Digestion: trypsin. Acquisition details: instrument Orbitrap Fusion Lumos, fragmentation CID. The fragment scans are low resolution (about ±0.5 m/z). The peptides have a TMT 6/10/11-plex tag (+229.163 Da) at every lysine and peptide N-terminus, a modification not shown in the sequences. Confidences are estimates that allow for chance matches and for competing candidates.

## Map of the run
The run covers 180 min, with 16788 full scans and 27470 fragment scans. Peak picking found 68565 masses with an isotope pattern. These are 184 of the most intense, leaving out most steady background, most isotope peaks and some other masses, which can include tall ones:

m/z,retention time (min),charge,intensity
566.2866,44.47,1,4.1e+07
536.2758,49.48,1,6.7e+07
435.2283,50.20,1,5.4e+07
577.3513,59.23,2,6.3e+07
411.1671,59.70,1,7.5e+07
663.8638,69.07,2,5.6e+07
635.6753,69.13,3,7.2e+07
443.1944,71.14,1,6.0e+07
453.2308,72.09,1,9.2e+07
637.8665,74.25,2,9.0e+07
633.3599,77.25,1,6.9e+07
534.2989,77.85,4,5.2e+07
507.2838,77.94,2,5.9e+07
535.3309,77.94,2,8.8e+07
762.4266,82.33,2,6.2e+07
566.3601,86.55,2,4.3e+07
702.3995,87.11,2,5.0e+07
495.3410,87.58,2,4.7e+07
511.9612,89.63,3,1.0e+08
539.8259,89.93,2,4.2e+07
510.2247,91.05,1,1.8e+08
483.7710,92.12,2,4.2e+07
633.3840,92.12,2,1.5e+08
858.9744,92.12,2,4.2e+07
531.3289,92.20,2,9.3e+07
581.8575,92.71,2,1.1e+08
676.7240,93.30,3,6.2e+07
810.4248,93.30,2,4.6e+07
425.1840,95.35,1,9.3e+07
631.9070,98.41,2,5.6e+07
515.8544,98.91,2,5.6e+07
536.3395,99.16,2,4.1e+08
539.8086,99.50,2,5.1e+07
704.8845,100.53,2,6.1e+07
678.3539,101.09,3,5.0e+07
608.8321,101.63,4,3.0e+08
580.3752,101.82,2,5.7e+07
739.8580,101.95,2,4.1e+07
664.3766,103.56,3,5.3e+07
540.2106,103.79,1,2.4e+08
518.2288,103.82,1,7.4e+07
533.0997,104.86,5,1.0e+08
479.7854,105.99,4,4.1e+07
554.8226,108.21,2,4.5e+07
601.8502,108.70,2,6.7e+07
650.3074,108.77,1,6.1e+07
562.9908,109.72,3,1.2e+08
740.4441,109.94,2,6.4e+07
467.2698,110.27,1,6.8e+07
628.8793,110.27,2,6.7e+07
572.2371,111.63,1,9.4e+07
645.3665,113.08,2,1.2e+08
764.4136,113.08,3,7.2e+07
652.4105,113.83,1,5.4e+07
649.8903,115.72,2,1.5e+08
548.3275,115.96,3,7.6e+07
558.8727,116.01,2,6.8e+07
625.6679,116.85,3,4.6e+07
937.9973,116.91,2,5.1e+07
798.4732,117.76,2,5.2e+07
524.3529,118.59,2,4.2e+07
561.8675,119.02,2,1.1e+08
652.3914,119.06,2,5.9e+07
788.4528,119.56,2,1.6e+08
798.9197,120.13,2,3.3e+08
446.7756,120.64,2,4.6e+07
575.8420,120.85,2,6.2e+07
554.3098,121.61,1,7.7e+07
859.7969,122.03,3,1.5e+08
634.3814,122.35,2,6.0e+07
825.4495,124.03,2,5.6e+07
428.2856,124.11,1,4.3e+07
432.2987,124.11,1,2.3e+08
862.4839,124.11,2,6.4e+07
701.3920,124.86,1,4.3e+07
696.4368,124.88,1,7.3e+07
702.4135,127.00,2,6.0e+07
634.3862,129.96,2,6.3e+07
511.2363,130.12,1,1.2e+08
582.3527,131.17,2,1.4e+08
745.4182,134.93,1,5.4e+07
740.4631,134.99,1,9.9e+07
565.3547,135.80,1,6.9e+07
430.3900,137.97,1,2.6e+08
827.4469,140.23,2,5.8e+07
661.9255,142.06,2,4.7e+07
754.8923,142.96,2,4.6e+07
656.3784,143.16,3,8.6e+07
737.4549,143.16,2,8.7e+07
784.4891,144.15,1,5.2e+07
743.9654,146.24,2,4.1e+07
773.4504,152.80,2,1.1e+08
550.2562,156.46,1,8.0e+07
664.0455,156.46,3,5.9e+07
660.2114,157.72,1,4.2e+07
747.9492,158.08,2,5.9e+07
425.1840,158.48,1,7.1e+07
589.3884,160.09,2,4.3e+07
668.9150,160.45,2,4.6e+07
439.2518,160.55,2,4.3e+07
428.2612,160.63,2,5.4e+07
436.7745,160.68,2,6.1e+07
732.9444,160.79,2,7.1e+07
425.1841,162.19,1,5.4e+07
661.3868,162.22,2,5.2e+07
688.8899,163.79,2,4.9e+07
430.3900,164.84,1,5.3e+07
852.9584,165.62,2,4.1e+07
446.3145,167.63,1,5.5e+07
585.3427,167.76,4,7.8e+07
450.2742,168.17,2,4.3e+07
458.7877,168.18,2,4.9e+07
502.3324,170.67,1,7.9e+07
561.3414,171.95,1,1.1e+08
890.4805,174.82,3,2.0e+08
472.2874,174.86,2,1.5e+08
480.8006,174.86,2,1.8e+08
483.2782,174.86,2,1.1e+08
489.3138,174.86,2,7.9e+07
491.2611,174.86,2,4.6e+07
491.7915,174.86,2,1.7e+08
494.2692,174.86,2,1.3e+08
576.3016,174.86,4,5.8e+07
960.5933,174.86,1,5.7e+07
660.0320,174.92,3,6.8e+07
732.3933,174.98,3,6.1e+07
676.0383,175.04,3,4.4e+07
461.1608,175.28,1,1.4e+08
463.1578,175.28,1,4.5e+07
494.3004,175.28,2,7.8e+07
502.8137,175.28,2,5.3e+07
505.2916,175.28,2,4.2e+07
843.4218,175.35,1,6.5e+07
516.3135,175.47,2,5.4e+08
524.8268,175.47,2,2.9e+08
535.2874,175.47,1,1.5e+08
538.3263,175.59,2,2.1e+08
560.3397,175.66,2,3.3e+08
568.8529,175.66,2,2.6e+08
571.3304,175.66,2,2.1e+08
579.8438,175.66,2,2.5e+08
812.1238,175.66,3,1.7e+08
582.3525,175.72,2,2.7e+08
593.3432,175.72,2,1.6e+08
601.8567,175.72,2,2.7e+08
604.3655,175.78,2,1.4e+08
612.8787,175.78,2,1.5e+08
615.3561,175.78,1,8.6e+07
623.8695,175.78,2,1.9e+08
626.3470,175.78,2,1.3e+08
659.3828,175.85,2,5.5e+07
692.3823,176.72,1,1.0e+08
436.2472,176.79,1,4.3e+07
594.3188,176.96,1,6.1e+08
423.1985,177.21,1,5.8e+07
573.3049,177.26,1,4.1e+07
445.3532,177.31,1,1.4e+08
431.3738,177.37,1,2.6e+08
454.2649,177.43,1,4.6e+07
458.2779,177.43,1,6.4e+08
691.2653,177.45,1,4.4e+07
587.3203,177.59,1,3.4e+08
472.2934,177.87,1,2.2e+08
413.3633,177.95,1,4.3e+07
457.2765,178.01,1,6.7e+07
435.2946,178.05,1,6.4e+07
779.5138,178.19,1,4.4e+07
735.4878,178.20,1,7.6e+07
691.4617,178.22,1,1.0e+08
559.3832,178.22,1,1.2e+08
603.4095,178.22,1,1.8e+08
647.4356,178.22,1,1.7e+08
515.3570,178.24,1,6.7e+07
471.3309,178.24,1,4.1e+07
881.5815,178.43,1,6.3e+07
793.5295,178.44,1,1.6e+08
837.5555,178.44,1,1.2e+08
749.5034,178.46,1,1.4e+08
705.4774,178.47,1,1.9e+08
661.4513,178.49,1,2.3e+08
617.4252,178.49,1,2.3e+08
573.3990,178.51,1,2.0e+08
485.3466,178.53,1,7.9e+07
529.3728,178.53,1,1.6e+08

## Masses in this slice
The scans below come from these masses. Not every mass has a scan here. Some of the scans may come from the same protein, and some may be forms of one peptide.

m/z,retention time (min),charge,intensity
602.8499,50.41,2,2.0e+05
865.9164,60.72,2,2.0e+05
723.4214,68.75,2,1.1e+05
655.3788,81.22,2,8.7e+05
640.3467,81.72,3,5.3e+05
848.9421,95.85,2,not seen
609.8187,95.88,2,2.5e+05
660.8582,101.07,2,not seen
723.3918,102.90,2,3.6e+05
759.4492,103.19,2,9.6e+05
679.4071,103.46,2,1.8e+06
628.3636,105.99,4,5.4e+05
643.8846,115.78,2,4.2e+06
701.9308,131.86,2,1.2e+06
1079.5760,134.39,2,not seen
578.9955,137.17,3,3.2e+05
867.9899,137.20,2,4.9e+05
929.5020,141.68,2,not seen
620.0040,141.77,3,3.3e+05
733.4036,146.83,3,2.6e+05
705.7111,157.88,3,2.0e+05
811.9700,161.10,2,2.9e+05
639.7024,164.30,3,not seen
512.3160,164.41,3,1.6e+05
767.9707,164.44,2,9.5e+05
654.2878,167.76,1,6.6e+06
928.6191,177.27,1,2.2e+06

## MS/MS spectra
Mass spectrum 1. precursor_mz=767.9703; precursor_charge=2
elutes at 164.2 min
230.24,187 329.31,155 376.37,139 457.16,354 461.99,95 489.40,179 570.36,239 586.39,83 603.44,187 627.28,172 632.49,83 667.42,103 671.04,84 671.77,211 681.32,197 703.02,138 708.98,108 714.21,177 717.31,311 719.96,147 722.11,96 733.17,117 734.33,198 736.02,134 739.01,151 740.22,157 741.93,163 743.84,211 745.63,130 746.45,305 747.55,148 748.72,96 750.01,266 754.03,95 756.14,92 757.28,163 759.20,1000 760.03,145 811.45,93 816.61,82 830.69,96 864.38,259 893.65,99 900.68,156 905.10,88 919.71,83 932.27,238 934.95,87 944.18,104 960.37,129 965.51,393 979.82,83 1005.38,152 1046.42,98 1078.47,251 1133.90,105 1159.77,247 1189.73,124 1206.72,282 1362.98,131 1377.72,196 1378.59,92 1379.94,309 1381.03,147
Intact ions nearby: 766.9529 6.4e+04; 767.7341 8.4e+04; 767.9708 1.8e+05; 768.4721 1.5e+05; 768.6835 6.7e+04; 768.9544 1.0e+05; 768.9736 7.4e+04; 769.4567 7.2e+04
Assignment: VQLTFNNLK, secure, 99%
Peak assignments: {"b1+": 329.31, "y1+": 376.37, "b2+": 457.16, "y2+": 489.40, "b3+": 570.36, "y3-NH3+": 586.39, "y3+": 603.44, "y4+": 717.31, "precursor-H2O++": 759.20, "y5+": 864.38, "y6+": 965.51, "b7+": 1046.42, "y7+": 1078.47, "b8+": 1159.77, "y8-NH3+": 1189.73, "y8+": 1206.72}

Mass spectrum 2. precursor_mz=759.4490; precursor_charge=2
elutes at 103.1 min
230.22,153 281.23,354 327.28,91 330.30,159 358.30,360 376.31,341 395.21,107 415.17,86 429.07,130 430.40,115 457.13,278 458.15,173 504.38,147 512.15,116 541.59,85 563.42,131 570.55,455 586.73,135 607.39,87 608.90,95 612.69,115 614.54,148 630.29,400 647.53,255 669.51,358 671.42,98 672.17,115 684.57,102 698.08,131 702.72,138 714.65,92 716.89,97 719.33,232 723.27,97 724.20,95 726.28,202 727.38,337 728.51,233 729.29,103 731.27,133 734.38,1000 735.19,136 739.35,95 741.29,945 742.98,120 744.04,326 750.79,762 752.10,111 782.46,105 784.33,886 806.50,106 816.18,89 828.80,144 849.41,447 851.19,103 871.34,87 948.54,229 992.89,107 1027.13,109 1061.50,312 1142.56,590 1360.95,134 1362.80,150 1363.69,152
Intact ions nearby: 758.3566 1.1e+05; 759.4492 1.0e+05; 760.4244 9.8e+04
Assignment: QVLVDSGVDK, secure, 99%
Peak assignments: {"a1+": 330.30, "b1+": 358.30, "y1+": 376.31, "b2+": 457.13, "b3+": 570.55, "y4+": 647.53, "b4+": 669.51, "y5+": 734.38, "y5+ iso1": 735.19, "precursor-H2O++": 750.79, "b5+": 784.33, "y6+": 849.41, "b6+": 871.34, "y7+": 948.54, "y8+": 1061.50, "b9+": 1142.56}

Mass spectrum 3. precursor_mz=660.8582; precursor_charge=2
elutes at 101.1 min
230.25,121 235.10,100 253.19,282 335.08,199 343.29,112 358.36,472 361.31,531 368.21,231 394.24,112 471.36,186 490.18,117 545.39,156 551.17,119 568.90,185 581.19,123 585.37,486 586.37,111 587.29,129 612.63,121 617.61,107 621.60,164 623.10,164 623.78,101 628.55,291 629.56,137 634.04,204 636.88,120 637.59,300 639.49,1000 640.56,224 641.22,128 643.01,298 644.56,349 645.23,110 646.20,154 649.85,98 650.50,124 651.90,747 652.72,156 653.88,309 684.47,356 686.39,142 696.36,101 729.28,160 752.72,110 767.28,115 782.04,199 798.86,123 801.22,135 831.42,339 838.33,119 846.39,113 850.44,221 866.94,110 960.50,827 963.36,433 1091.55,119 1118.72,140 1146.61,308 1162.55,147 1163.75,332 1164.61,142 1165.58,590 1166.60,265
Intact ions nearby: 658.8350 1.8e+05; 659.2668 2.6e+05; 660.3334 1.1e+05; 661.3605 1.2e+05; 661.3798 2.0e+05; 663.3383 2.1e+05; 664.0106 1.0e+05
Assignment: QLNVFEGER, secure, 99%
Peak assignments: {"y3-H2O+": 343.29, "b1+": 358.36, "y3+": 361.31, "b2+": 471.36, "y4+": 490.18, "b3+": 585.37, "b3+ iso1": 586.37, "y5+": 637.59, "precursor-H2O++": 651.90, "b4+": 684.47, "b5+": 831.42, "y7+": 850.44, "b6+": 960.50, "y8+": 963.36, "b8+": 1146.61}

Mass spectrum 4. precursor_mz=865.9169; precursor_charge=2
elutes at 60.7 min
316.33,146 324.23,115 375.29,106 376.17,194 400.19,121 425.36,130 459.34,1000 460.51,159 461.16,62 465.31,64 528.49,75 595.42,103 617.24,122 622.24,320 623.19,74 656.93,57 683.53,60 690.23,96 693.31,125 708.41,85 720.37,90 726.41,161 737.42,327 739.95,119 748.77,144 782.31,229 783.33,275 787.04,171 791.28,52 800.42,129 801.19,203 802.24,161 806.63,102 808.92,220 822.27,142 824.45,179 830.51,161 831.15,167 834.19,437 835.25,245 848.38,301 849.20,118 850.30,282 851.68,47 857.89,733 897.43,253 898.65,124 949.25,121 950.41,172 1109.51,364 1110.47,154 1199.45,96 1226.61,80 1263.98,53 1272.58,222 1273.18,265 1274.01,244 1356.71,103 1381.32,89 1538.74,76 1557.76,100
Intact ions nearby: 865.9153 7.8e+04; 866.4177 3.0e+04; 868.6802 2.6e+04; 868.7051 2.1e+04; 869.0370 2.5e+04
Assignment: NDYPDDYNEK, secure, 98%
Peak assignments: {"y1+": 376.17, "b2+": 459.34, "b2+ iso1": 460.51, "b3+": 622.24, "b3+ iso1": 623.19, "y4+": 782.31, "b5+": 834.19, "b5+ iso1": 835.25, "precursor-NH3++": 857.89, "y5+": 897.43, "b6+": 949.25, "y7+": 1109.51, "y7+ iso1": 1110.47, "b8+": 1226.61, "y8+": 1272.58}

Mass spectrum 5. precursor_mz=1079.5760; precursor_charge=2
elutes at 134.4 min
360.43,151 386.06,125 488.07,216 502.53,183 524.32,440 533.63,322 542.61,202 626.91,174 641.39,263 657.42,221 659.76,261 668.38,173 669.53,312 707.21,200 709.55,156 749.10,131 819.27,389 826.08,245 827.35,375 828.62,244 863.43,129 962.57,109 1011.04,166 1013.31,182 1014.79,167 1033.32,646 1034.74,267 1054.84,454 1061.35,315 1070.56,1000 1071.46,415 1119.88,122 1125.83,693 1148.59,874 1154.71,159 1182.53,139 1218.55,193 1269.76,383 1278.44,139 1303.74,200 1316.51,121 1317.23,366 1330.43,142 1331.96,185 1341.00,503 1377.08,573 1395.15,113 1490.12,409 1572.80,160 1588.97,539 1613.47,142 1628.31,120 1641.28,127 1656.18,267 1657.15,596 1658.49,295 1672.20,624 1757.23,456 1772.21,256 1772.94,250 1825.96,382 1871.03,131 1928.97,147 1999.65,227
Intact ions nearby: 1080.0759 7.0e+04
Assignment: ATPAVINNDGLNYVPTNR, secure, 98%
Peak assignments: {"a4+": 542.61, "b5+": 669.53, "y7+": 863.43, "precursor-H2O++": 1070.56, "b9+": 1125.83, "y10+": 1148.59, "y12+": 1377.08, "y13+": 1490.12, "b13+": 1572.80, "y14+": 1588.97, "b14+": 1672.20, "y16+": 1757.23}

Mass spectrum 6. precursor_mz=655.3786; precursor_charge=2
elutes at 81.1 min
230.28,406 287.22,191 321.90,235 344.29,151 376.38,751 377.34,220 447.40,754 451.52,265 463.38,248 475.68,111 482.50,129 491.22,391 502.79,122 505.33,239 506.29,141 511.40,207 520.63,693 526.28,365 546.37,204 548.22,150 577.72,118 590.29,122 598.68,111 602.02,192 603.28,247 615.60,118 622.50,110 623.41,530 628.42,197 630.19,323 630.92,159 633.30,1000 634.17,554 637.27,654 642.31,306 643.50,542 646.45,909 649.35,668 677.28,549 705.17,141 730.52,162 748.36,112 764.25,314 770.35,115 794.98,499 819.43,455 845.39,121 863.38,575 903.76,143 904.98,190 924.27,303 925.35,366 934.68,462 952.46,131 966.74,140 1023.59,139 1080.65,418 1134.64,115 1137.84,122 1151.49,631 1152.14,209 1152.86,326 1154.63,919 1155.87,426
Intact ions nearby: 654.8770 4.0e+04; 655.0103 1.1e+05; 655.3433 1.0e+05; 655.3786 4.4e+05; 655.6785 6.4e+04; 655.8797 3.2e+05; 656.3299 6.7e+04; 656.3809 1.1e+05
Assignment: GGFGESVAK, secure, 99%
Peak assignments: {"b1+": 287.22, "b2+": 344.29, "y1+": 376.38, "y1+ iso1": 377.34, "y2+": 447.40, "a3+": 463.38, "b3+": 491.22, "y3+": 546.37, "b4+": 548.22, "y4+": 633.30, "precursor-H2O++": 646.45, "b5+": 677.28, "b6+": 764.25, "y6+": 819.43, "b7-H2O+": 845.39, "b7+": 863.38, "y8+": 1023.59}

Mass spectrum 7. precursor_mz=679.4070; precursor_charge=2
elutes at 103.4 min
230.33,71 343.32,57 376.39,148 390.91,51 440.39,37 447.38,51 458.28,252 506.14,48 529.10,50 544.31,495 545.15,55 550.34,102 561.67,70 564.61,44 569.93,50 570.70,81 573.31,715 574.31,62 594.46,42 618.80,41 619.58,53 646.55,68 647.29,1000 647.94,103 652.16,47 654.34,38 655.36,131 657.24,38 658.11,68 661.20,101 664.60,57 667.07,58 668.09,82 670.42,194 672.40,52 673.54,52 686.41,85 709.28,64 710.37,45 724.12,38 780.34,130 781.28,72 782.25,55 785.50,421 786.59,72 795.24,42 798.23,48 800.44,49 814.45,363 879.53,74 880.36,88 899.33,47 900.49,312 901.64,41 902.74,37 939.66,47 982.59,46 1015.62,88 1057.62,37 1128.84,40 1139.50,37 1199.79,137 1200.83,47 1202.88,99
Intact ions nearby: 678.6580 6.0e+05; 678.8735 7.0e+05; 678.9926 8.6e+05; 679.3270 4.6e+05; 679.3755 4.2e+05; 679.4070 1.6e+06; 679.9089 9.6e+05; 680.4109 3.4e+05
Assignment: LDDIQPAK, secure, 99%
Peak assignments: {"b1+": 343.32, "y1+": 376.39, "b2-H2O+": 440.39, "y2+": 447.38, "b2+": 458.28, "y3+": 544.31, "y3+ iso1": 545.15, "b3+": 573.31, "b3+ iso1": 574.31, "y4-NH3+": 655.36, "precursor-H2O++": 670.42, "y4+": 672.40, "b4+": 686.41, "y5+": 785.50, "y5+ iso1": 786.59, "b5+": 814.45, "y6+": 900.49, "y6+ iso1": 901.64, "b7+": 982.59, "y7+": 1015.62}

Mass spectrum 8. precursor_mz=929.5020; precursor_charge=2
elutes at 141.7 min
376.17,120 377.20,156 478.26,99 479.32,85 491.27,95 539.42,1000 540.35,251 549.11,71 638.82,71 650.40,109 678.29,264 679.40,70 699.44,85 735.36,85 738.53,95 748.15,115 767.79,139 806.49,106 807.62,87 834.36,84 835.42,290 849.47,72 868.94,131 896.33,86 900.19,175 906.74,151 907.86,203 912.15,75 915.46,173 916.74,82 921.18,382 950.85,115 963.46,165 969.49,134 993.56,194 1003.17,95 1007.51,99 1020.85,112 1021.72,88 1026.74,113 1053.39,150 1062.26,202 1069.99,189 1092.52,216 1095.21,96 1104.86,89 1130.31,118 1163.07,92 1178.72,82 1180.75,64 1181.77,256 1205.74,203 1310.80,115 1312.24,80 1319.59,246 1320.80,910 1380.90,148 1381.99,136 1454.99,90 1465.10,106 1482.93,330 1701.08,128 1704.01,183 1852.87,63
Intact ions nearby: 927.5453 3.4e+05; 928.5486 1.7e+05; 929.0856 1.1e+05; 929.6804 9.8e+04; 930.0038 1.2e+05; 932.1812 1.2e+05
Assignment: FTAEGVQEIDYK, secure, 99%
Peak assignments: {"y1+": 376.17, "b1+": 377.20, "b2+": 478.26, "y2+": 539.42, "y2+ iso1": 540.35, "b3+": 549.11, "a4+": 650.40, "b4+": 678.29, "b4+ iso1": 679.40, "b5+": 735.36, "a6+": 806.49, "b6+": 834.36, "y5+": 896.33, "y6-NH3+": 1007.51, "y8+": 1180.75, "b10+": 1319.59, "y10+": 1380.90, "y10+ iso1": 1381.99, "b11+": 1482.93}

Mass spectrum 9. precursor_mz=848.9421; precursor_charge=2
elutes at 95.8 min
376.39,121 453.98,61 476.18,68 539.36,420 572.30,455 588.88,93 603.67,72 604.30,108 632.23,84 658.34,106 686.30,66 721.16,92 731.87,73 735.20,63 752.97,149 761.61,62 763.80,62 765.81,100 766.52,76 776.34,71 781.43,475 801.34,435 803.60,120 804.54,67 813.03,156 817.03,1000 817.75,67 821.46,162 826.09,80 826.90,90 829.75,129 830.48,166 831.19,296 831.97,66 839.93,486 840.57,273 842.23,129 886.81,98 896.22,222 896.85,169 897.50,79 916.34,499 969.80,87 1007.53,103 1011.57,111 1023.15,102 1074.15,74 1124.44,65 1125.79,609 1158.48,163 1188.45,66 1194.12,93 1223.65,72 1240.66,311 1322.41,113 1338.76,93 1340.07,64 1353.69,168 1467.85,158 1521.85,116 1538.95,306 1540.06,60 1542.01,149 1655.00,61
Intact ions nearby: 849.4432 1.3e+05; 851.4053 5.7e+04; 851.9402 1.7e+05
Assignment: NLDNDDIEYK, secure, 99%
Peak assignments: {"y1+": 376.39, "y2+": 539.36, "b3+": 572.30, "a4+": 658.34, "b4+": 686.30, "y4+": 781.43, "b5+": 801.34, "precursor-H2O++": 839.93, "b6+": 916.34, "y6+": 1011.57, "y7+": 1125.79, "b8+": 1158.48, "y8-NH3+": 1223.65, "y8+": 1240.66, "y9+": 1353.69}

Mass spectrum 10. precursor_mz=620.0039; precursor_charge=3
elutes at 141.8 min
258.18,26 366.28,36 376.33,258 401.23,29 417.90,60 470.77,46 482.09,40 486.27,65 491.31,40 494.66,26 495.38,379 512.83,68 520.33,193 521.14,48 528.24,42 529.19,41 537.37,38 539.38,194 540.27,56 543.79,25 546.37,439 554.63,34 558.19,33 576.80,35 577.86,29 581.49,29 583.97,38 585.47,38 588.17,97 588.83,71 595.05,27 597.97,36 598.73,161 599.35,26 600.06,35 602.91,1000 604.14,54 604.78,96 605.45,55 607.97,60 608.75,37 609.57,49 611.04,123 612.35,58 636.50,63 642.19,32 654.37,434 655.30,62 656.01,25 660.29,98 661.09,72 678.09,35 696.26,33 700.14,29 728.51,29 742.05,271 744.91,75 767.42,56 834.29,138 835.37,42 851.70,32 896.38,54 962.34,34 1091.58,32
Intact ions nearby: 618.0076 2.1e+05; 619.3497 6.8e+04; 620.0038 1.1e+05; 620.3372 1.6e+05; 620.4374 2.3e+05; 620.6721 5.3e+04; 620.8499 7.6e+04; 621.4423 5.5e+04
Assignment: FTAEGVQEIDYK, secure, 99%
Peak assignments: {"y1+": 376.33, "y6++": 512.83, "y2+": 539.38, "y2+ iso1": 540.27, "b8++": 546.37, "b9++": 602.91, "y3+": 654.37, "b10++ or b4-H2O+": 660.29, "b11++": 742.05, "y4+": 767.42, "b8+": 1091.58}

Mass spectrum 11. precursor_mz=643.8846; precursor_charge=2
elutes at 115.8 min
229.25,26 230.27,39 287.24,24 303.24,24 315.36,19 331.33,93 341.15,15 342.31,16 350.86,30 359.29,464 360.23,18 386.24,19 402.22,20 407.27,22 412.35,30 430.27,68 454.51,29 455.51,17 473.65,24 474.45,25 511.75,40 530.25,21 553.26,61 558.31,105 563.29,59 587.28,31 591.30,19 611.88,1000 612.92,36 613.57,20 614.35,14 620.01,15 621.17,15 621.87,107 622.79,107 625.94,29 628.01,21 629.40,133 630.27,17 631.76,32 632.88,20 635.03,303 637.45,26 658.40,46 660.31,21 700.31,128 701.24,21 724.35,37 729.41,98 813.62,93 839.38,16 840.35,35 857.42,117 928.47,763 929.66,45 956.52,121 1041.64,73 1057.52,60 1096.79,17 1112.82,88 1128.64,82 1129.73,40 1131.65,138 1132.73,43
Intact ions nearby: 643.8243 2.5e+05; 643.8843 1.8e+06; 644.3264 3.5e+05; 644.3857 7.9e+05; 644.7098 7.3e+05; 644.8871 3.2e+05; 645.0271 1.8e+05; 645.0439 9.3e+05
Assignment: TVQAALDIAR, secure, 99%
Peak assignments: {"a1+": 303.24, "b1+": 331.33, "y3+": 359.29, "y3+ iso1": 360.23, "a2+": 402.22, "b2-H2O+": 412.35, "b2+": 430.27, "a3+": 530.25, "b3+": 558.31, "y5+": 587.28, "b4+": 629.40, "b4+ iso1": 630.27, "precursor-H2O++": 635.03, "y6+": 658.40, "b5+": 700.31, "b5+ iso1": 701.24, "y7+": 729.41, "b6+": 813.62, "y8+": 857.42, "b7+": 928.47, "b7+ iso1": 929.66, "y9+": 956.52, "b8+": 1041.64, "b9+": 1112.82}

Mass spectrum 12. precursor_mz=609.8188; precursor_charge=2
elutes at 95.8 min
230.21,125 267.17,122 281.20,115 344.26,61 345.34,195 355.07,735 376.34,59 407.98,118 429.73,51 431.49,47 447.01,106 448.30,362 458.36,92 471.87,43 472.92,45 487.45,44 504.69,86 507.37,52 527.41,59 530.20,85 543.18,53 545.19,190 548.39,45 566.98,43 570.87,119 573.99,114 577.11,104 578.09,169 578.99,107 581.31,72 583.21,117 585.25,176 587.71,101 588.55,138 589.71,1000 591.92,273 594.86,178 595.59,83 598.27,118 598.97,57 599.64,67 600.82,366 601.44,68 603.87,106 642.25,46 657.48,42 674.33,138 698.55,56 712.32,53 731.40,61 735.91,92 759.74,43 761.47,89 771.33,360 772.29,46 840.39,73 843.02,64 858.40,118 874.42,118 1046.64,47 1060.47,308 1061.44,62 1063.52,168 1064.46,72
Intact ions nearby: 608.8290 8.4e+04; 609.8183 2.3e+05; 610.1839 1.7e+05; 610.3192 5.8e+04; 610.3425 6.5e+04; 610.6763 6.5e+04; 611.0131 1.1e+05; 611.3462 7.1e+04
Assignment: DLSPESWR, secure, 98%
Peak assignments: {"y2-NH3+": 344.26, "b1+": 345.34, "y3+": 448.30, "b2+": 458.36, "b3-H2O+": 527.41, "b3+": 545.19, "y4+": 577.11, "precursor-H2O++": 600.82, "b4+": 642.25, "y5+": 674.33, "y6+": 761.47, "b5+": 771.33, "b5+ iso1": 772.29, "b6-H2O+": 840.39, "b6+": 858.40, "y7+": 874.42}

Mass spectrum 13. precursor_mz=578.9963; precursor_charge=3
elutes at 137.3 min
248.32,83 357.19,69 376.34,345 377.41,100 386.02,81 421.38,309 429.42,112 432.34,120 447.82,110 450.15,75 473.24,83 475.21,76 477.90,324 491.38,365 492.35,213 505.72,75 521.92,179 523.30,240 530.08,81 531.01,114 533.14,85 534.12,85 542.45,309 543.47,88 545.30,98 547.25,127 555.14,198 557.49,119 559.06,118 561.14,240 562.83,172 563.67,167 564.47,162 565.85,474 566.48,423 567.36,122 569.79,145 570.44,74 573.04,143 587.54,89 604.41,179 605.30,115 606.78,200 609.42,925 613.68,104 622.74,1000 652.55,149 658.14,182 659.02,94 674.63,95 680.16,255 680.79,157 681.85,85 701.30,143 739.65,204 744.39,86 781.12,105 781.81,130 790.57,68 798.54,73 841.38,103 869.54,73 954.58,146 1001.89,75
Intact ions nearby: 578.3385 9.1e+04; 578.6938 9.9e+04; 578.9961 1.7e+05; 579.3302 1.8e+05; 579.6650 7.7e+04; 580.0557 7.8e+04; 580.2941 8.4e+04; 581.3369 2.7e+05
Assignment: ALQNNAIEEFK, probable, 90%
Peak assignments: {"y1+": 376.34, "y1+ iso1": 377.41, "b5++": 386.02, "b6++": 421.38, "y5++": 447.82, "b7++": 477.90, "y2+": 523.30, "b3+ or b8++": 542.45, "b9++": 606.78, "y3+ or y9-H2O++": 652.55, "b7+": 954.58}

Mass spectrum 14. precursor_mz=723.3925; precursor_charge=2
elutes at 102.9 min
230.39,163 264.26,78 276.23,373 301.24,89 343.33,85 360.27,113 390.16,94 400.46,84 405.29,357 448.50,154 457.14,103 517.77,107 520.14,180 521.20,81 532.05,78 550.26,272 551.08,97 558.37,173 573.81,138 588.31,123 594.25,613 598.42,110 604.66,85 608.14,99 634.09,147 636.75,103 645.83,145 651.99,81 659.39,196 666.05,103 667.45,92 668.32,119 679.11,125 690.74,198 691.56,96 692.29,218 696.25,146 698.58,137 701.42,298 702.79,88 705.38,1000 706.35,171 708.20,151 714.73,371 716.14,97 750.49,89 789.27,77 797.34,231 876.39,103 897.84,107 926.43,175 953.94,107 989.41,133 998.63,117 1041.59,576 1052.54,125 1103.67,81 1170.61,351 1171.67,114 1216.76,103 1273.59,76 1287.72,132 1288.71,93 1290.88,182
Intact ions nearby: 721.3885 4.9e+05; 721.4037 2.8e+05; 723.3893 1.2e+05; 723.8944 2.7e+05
Assignment: LNLQVEDETR, secure, 99%
Peak assignments: {"y2+": 276.23, "b1+": 343.33, "y3+": 405.29, "b2+": 457.14, "y4+": 520.14, "y4+ iso1": 521.20, "b4+": 698.58, "precursor-H2O++": 714.73, "b5+": 797.34, "y7+": 876.39, "b6+": 926.43, "y8+": 989.41, "b7+": 1041.59, "y9+": 1103.67, "b8+": 1170.61, "b8+ iso1": 1171.67}

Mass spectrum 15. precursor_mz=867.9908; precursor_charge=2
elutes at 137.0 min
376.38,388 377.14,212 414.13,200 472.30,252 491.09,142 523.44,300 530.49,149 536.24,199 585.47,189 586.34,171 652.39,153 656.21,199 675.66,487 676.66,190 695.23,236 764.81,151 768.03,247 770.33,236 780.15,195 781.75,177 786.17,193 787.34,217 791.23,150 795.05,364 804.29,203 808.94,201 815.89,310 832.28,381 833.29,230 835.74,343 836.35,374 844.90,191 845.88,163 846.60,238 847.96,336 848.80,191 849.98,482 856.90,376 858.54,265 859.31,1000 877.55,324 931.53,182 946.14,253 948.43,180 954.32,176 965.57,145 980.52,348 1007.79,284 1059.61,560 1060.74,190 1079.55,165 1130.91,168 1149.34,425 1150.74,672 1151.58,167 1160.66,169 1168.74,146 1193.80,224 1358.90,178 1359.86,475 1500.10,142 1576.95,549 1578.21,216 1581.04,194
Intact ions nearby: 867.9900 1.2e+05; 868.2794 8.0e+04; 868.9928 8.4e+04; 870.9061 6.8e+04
Assignment: ALQNNAIEEFK, secure, 99%
Peak assignments: {"y1+": 376.38, "b2+": 414.13, "y2+": 523.44, "y3+": 652.39, "b5+": 770.33, "y4+": 781.75, "precursor-H2O++": 859.31, "y6+": 965.57, "y7+": 1079.55, "y8+": 1193.80, "b10+": 1359.86}

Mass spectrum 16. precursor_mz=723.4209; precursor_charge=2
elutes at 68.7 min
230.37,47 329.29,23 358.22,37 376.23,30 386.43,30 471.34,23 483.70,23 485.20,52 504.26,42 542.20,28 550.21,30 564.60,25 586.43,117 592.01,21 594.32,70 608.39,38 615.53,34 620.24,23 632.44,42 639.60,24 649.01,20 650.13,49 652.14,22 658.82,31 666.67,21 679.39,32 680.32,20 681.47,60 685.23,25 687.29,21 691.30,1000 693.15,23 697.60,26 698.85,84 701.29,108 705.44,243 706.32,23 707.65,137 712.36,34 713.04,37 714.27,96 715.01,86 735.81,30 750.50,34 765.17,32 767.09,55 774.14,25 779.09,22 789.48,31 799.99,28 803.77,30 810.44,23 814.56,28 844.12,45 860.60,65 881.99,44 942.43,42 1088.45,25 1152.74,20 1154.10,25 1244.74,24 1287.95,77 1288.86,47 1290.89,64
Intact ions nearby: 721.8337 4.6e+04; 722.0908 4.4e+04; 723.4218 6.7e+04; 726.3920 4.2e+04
Assignment: QLDEVQQK, secure, 99%
Peak assignments: {"y1+": 376.23, "b2+": 471.34, "y2+": 504.26, "b3+": 586.43, "y3+": 632.44, "precursor-H2O++": 714.27, "b5+": 814.56, "y5+": 860.60, "b6+": 942.43}

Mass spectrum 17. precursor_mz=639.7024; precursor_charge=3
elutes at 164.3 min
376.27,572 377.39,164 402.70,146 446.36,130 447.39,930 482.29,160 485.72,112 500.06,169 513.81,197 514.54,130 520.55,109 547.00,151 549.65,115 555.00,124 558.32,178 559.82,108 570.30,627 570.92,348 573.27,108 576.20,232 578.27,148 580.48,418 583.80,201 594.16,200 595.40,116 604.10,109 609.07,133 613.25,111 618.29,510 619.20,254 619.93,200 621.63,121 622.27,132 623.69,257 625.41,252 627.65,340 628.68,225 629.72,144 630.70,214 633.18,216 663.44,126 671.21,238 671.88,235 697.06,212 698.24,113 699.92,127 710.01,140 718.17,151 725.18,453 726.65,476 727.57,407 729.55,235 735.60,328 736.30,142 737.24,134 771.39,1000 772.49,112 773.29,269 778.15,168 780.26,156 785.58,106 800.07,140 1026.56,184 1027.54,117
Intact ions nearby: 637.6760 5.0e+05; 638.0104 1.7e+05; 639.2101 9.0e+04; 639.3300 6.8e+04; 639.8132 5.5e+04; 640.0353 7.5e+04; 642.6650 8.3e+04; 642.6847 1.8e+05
Assignment: LTTDIGPVIDSEAK, secure, 99%
Peak assignments: {"y1+": 376.27, "y1+ iso1": 377.39, "y2+": 447.39, "b8++": 513.81, "y3-H2O+": 558.32, "b9++": 570.30, "y3+": 576.20, "b10++": 627.65, "y4+": 663.44, "b12++": 735.60, "b13++": 771.39, "b5+": 773.29, "y5+": 778.15, "b8+": 1026.56, "b8+ iso1": 1027.54}

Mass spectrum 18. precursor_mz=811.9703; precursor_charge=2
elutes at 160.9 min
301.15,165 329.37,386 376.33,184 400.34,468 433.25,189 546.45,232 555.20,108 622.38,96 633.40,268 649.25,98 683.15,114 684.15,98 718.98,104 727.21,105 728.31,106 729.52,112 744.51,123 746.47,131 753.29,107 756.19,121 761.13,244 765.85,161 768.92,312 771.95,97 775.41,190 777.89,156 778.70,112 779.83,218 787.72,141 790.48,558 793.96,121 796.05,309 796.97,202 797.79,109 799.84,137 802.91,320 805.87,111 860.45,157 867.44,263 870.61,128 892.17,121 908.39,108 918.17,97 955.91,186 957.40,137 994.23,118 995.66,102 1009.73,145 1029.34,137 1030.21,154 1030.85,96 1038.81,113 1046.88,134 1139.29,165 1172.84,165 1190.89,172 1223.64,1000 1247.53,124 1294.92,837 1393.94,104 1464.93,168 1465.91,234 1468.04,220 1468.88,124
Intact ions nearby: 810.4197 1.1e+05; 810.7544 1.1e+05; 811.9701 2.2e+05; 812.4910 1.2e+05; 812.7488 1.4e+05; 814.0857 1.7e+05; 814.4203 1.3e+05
Assignment: VAPMQSFSLGK, secure, 99%
Peak assignments: {"a1+": 301.15, "b1+": 329.37, "y1+": 376.33, "b2+": 400.34, "y2+": 433.25, "y3+": 546.45, "y4+": 633.40, "precursor-H2O++": 802.91, "y6+": 867.44, "y7+": 995.66, "b9+": 1190.89, "y9+": 1223.64, "b10+": 1247.53, "y10+": 1294.92}

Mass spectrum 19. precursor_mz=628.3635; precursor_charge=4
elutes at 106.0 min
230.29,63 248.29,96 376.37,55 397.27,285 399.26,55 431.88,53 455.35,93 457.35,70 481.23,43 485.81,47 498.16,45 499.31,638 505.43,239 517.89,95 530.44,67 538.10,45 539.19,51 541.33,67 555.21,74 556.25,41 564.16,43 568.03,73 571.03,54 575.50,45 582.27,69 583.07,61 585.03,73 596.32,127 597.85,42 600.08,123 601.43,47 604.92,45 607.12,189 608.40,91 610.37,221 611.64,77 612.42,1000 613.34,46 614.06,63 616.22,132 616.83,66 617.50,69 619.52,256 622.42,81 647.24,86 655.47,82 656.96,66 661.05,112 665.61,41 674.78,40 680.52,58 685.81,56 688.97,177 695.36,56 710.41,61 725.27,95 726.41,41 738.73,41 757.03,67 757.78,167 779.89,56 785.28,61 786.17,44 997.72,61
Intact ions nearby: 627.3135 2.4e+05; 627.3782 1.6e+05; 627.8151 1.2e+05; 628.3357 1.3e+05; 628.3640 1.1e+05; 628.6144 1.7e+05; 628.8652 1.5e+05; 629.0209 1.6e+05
Assignment: NIPVGSTVHNVEM[+15.9949]KPGK, secure, 99%
Peak assignments: {"y1+": 376.37, "b2+": 457.35, "b8++": 499.31, "y9+++": 505.43, "y5++": 517.89, "y3+": 530.44, "b9++": 568.03, "b10-H2O++ or b10-NH3++": 616.22, "b14+++": 661.05, "y8++": 688.97, "b5+": 710.41, "y9++": 757.78, "b8+": 997.72}

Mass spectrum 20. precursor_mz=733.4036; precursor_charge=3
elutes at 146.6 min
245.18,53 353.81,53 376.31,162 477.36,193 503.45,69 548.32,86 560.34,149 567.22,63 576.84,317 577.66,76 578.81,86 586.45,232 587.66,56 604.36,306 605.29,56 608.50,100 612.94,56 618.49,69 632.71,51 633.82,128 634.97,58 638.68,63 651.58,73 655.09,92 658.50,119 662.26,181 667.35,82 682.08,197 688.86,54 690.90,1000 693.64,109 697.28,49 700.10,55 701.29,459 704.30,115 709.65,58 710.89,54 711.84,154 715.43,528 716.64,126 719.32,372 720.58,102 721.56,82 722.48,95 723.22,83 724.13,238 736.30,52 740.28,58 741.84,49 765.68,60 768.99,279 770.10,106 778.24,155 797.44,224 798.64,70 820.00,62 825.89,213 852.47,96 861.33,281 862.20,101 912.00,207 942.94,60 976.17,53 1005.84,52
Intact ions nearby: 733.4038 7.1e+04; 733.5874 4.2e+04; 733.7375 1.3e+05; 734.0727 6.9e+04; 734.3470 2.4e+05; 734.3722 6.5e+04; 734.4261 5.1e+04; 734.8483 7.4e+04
Assignment: LHGGEPANFLDVGGGATK, secure, 99%
Peak assignments: {"y1+": 376.31, "y2+": 477.36, "b8++": 503.45, "y3+": 548.32, "b9++": 576.84, "b10++": 633.82, "y5+": 662.26, "b11++": 690.90, "y6-H2O+": 701.29, "y6+": 719.32, "b5+": 723.22, "b12++": 740.28, "b13++": 768.99, "b14++": 797.44, "b15++": 825.89, "b16-H2O++": 852.47, "b16++": 861.33, "b17++": 912.00}

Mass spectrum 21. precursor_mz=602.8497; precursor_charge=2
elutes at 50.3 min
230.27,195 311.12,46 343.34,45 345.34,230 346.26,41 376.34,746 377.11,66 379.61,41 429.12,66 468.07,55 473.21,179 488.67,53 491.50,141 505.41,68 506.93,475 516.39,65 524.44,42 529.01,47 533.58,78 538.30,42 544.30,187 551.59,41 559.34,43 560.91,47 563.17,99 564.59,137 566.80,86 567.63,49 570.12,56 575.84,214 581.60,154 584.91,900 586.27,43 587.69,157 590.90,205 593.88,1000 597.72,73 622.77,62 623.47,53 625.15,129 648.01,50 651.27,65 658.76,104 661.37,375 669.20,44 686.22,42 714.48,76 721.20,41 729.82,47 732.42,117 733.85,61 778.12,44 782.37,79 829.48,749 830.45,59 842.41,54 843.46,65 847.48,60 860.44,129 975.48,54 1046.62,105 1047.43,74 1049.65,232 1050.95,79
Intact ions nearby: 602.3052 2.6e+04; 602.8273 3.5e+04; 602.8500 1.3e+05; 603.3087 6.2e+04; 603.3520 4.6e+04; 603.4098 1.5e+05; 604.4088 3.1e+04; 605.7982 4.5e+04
Assignment: DQAGIDK, probable, 95%
Peak assignments: {"b1+": 345.34, "y1+": 376.34, "b2+": 473.21, "y2+": 491.50, "a3+": 516.39, "b3+": 544.30, "precursor-H2O++": 593.88, "y4+": 661.37, "y5+": 732.42, "b6+": 829.48, "b6+ iso1": 830.45, "y6-H2O+": 842.41, "y6-NH3+": 843.46, "y6+": 860.44}

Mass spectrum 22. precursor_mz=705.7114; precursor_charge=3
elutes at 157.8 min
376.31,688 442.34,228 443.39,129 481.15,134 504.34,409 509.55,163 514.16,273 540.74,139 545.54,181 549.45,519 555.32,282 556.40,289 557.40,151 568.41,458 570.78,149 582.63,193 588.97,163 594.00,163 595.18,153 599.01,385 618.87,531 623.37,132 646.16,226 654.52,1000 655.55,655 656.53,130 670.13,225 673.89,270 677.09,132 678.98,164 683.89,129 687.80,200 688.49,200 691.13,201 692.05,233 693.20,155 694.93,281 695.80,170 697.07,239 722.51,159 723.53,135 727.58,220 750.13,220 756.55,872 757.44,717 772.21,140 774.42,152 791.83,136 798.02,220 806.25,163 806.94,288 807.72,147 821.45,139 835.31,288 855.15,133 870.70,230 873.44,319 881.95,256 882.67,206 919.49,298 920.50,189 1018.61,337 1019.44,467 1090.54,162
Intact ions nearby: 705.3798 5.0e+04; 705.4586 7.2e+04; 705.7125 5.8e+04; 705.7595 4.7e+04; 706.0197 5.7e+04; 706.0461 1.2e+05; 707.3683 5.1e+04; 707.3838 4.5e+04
Assignment: LVSNEFVAM[+15.9949]M[+15.9949]DLQK, secure, 99%
Peak assignments: {"y1+": 376.31, "b2+": 442.34, "y2+": 504.34, "b8++": 545.54, "y7++": 549.45, "y8++": 599.01, "b9++": 618.87, "b11++": 750.13, "b13++": 870.70, "b6+": 919.49, "b6+ iso1": 920.50, "b7+": 1018.61}

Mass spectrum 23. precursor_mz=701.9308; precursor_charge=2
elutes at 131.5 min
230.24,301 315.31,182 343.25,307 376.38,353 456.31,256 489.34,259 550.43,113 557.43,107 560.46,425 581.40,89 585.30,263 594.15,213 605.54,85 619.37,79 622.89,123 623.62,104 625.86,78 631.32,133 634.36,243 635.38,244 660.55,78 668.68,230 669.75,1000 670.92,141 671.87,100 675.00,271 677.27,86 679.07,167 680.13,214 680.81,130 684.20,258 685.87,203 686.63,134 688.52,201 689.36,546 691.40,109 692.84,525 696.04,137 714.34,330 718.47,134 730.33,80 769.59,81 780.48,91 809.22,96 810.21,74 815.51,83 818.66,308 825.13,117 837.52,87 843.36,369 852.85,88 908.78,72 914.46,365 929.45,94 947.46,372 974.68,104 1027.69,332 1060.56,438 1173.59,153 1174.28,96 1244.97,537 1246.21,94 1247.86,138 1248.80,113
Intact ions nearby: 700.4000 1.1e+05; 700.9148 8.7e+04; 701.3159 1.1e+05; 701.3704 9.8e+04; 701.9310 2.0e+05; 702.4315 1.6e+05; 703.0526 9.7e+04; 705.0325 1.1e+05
Assignment: LIEEEALK, secure, 99%
Peak assignments: {"a1+": 315.31, "b1+": 343.25, "y1+": 376.38, "b2+": 456.31, "y2+": 489.34, "a3+": 557.43, "y3+": 560.46, "b3+": 585.30, "y4+": 689.36, "precursor-H2O++": 692.84, "b4+": 714.34, "b5+": 843.36, "b6+": 914.46, "y6-H2O+": 929.45, "y6+": 947.46, "b7+": 1027.69, "y7+": 1060.56}

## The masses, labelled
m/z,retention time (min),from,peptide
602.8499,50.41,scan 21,DQAGIDK
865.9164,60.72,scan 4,NDYPDDYNEK
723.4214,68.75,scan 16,QLDEVQQK
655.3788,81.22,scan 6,GGFGESVAK
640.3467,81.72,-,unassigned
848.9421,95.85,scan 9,NLDNDDIEYK
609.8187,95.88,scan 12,DLSPESWR
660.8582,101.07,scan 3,QLNVFEGER
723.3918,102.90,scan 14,LNLQVEDETR
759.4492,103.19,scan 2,QVLVDSGVDK
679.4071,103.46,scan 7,LDDIQPAK
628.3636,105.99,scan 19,NIPVGSTVHNVEM[+15.9949]KPGK
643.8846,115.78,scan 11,TVQAALDIAR
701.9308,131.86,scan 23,LIEEEALK
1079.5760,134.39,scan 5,ATPAVINNDGLNYVPTNR
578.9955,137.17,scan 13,ALQNNAIEEFK
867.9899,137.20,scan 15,ALQNNAIEEFK
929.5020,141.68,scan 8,FTAEGVQEIDYK
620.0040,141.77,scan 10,FTAEGVQEIDYK
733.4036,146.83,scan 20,LHGGEPANFLDVGGGATK
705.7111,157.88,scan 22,LVSNEFVAM[+15.9949]M[+15.9949]DLQK
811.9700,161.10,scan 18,VAPMQSFSLGK
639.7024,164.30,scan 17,LTTDIGPVIDSEAK
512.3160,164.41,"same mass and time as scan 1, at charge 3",VQLTFNNLK
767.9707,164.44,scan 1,VQLTFNNLK
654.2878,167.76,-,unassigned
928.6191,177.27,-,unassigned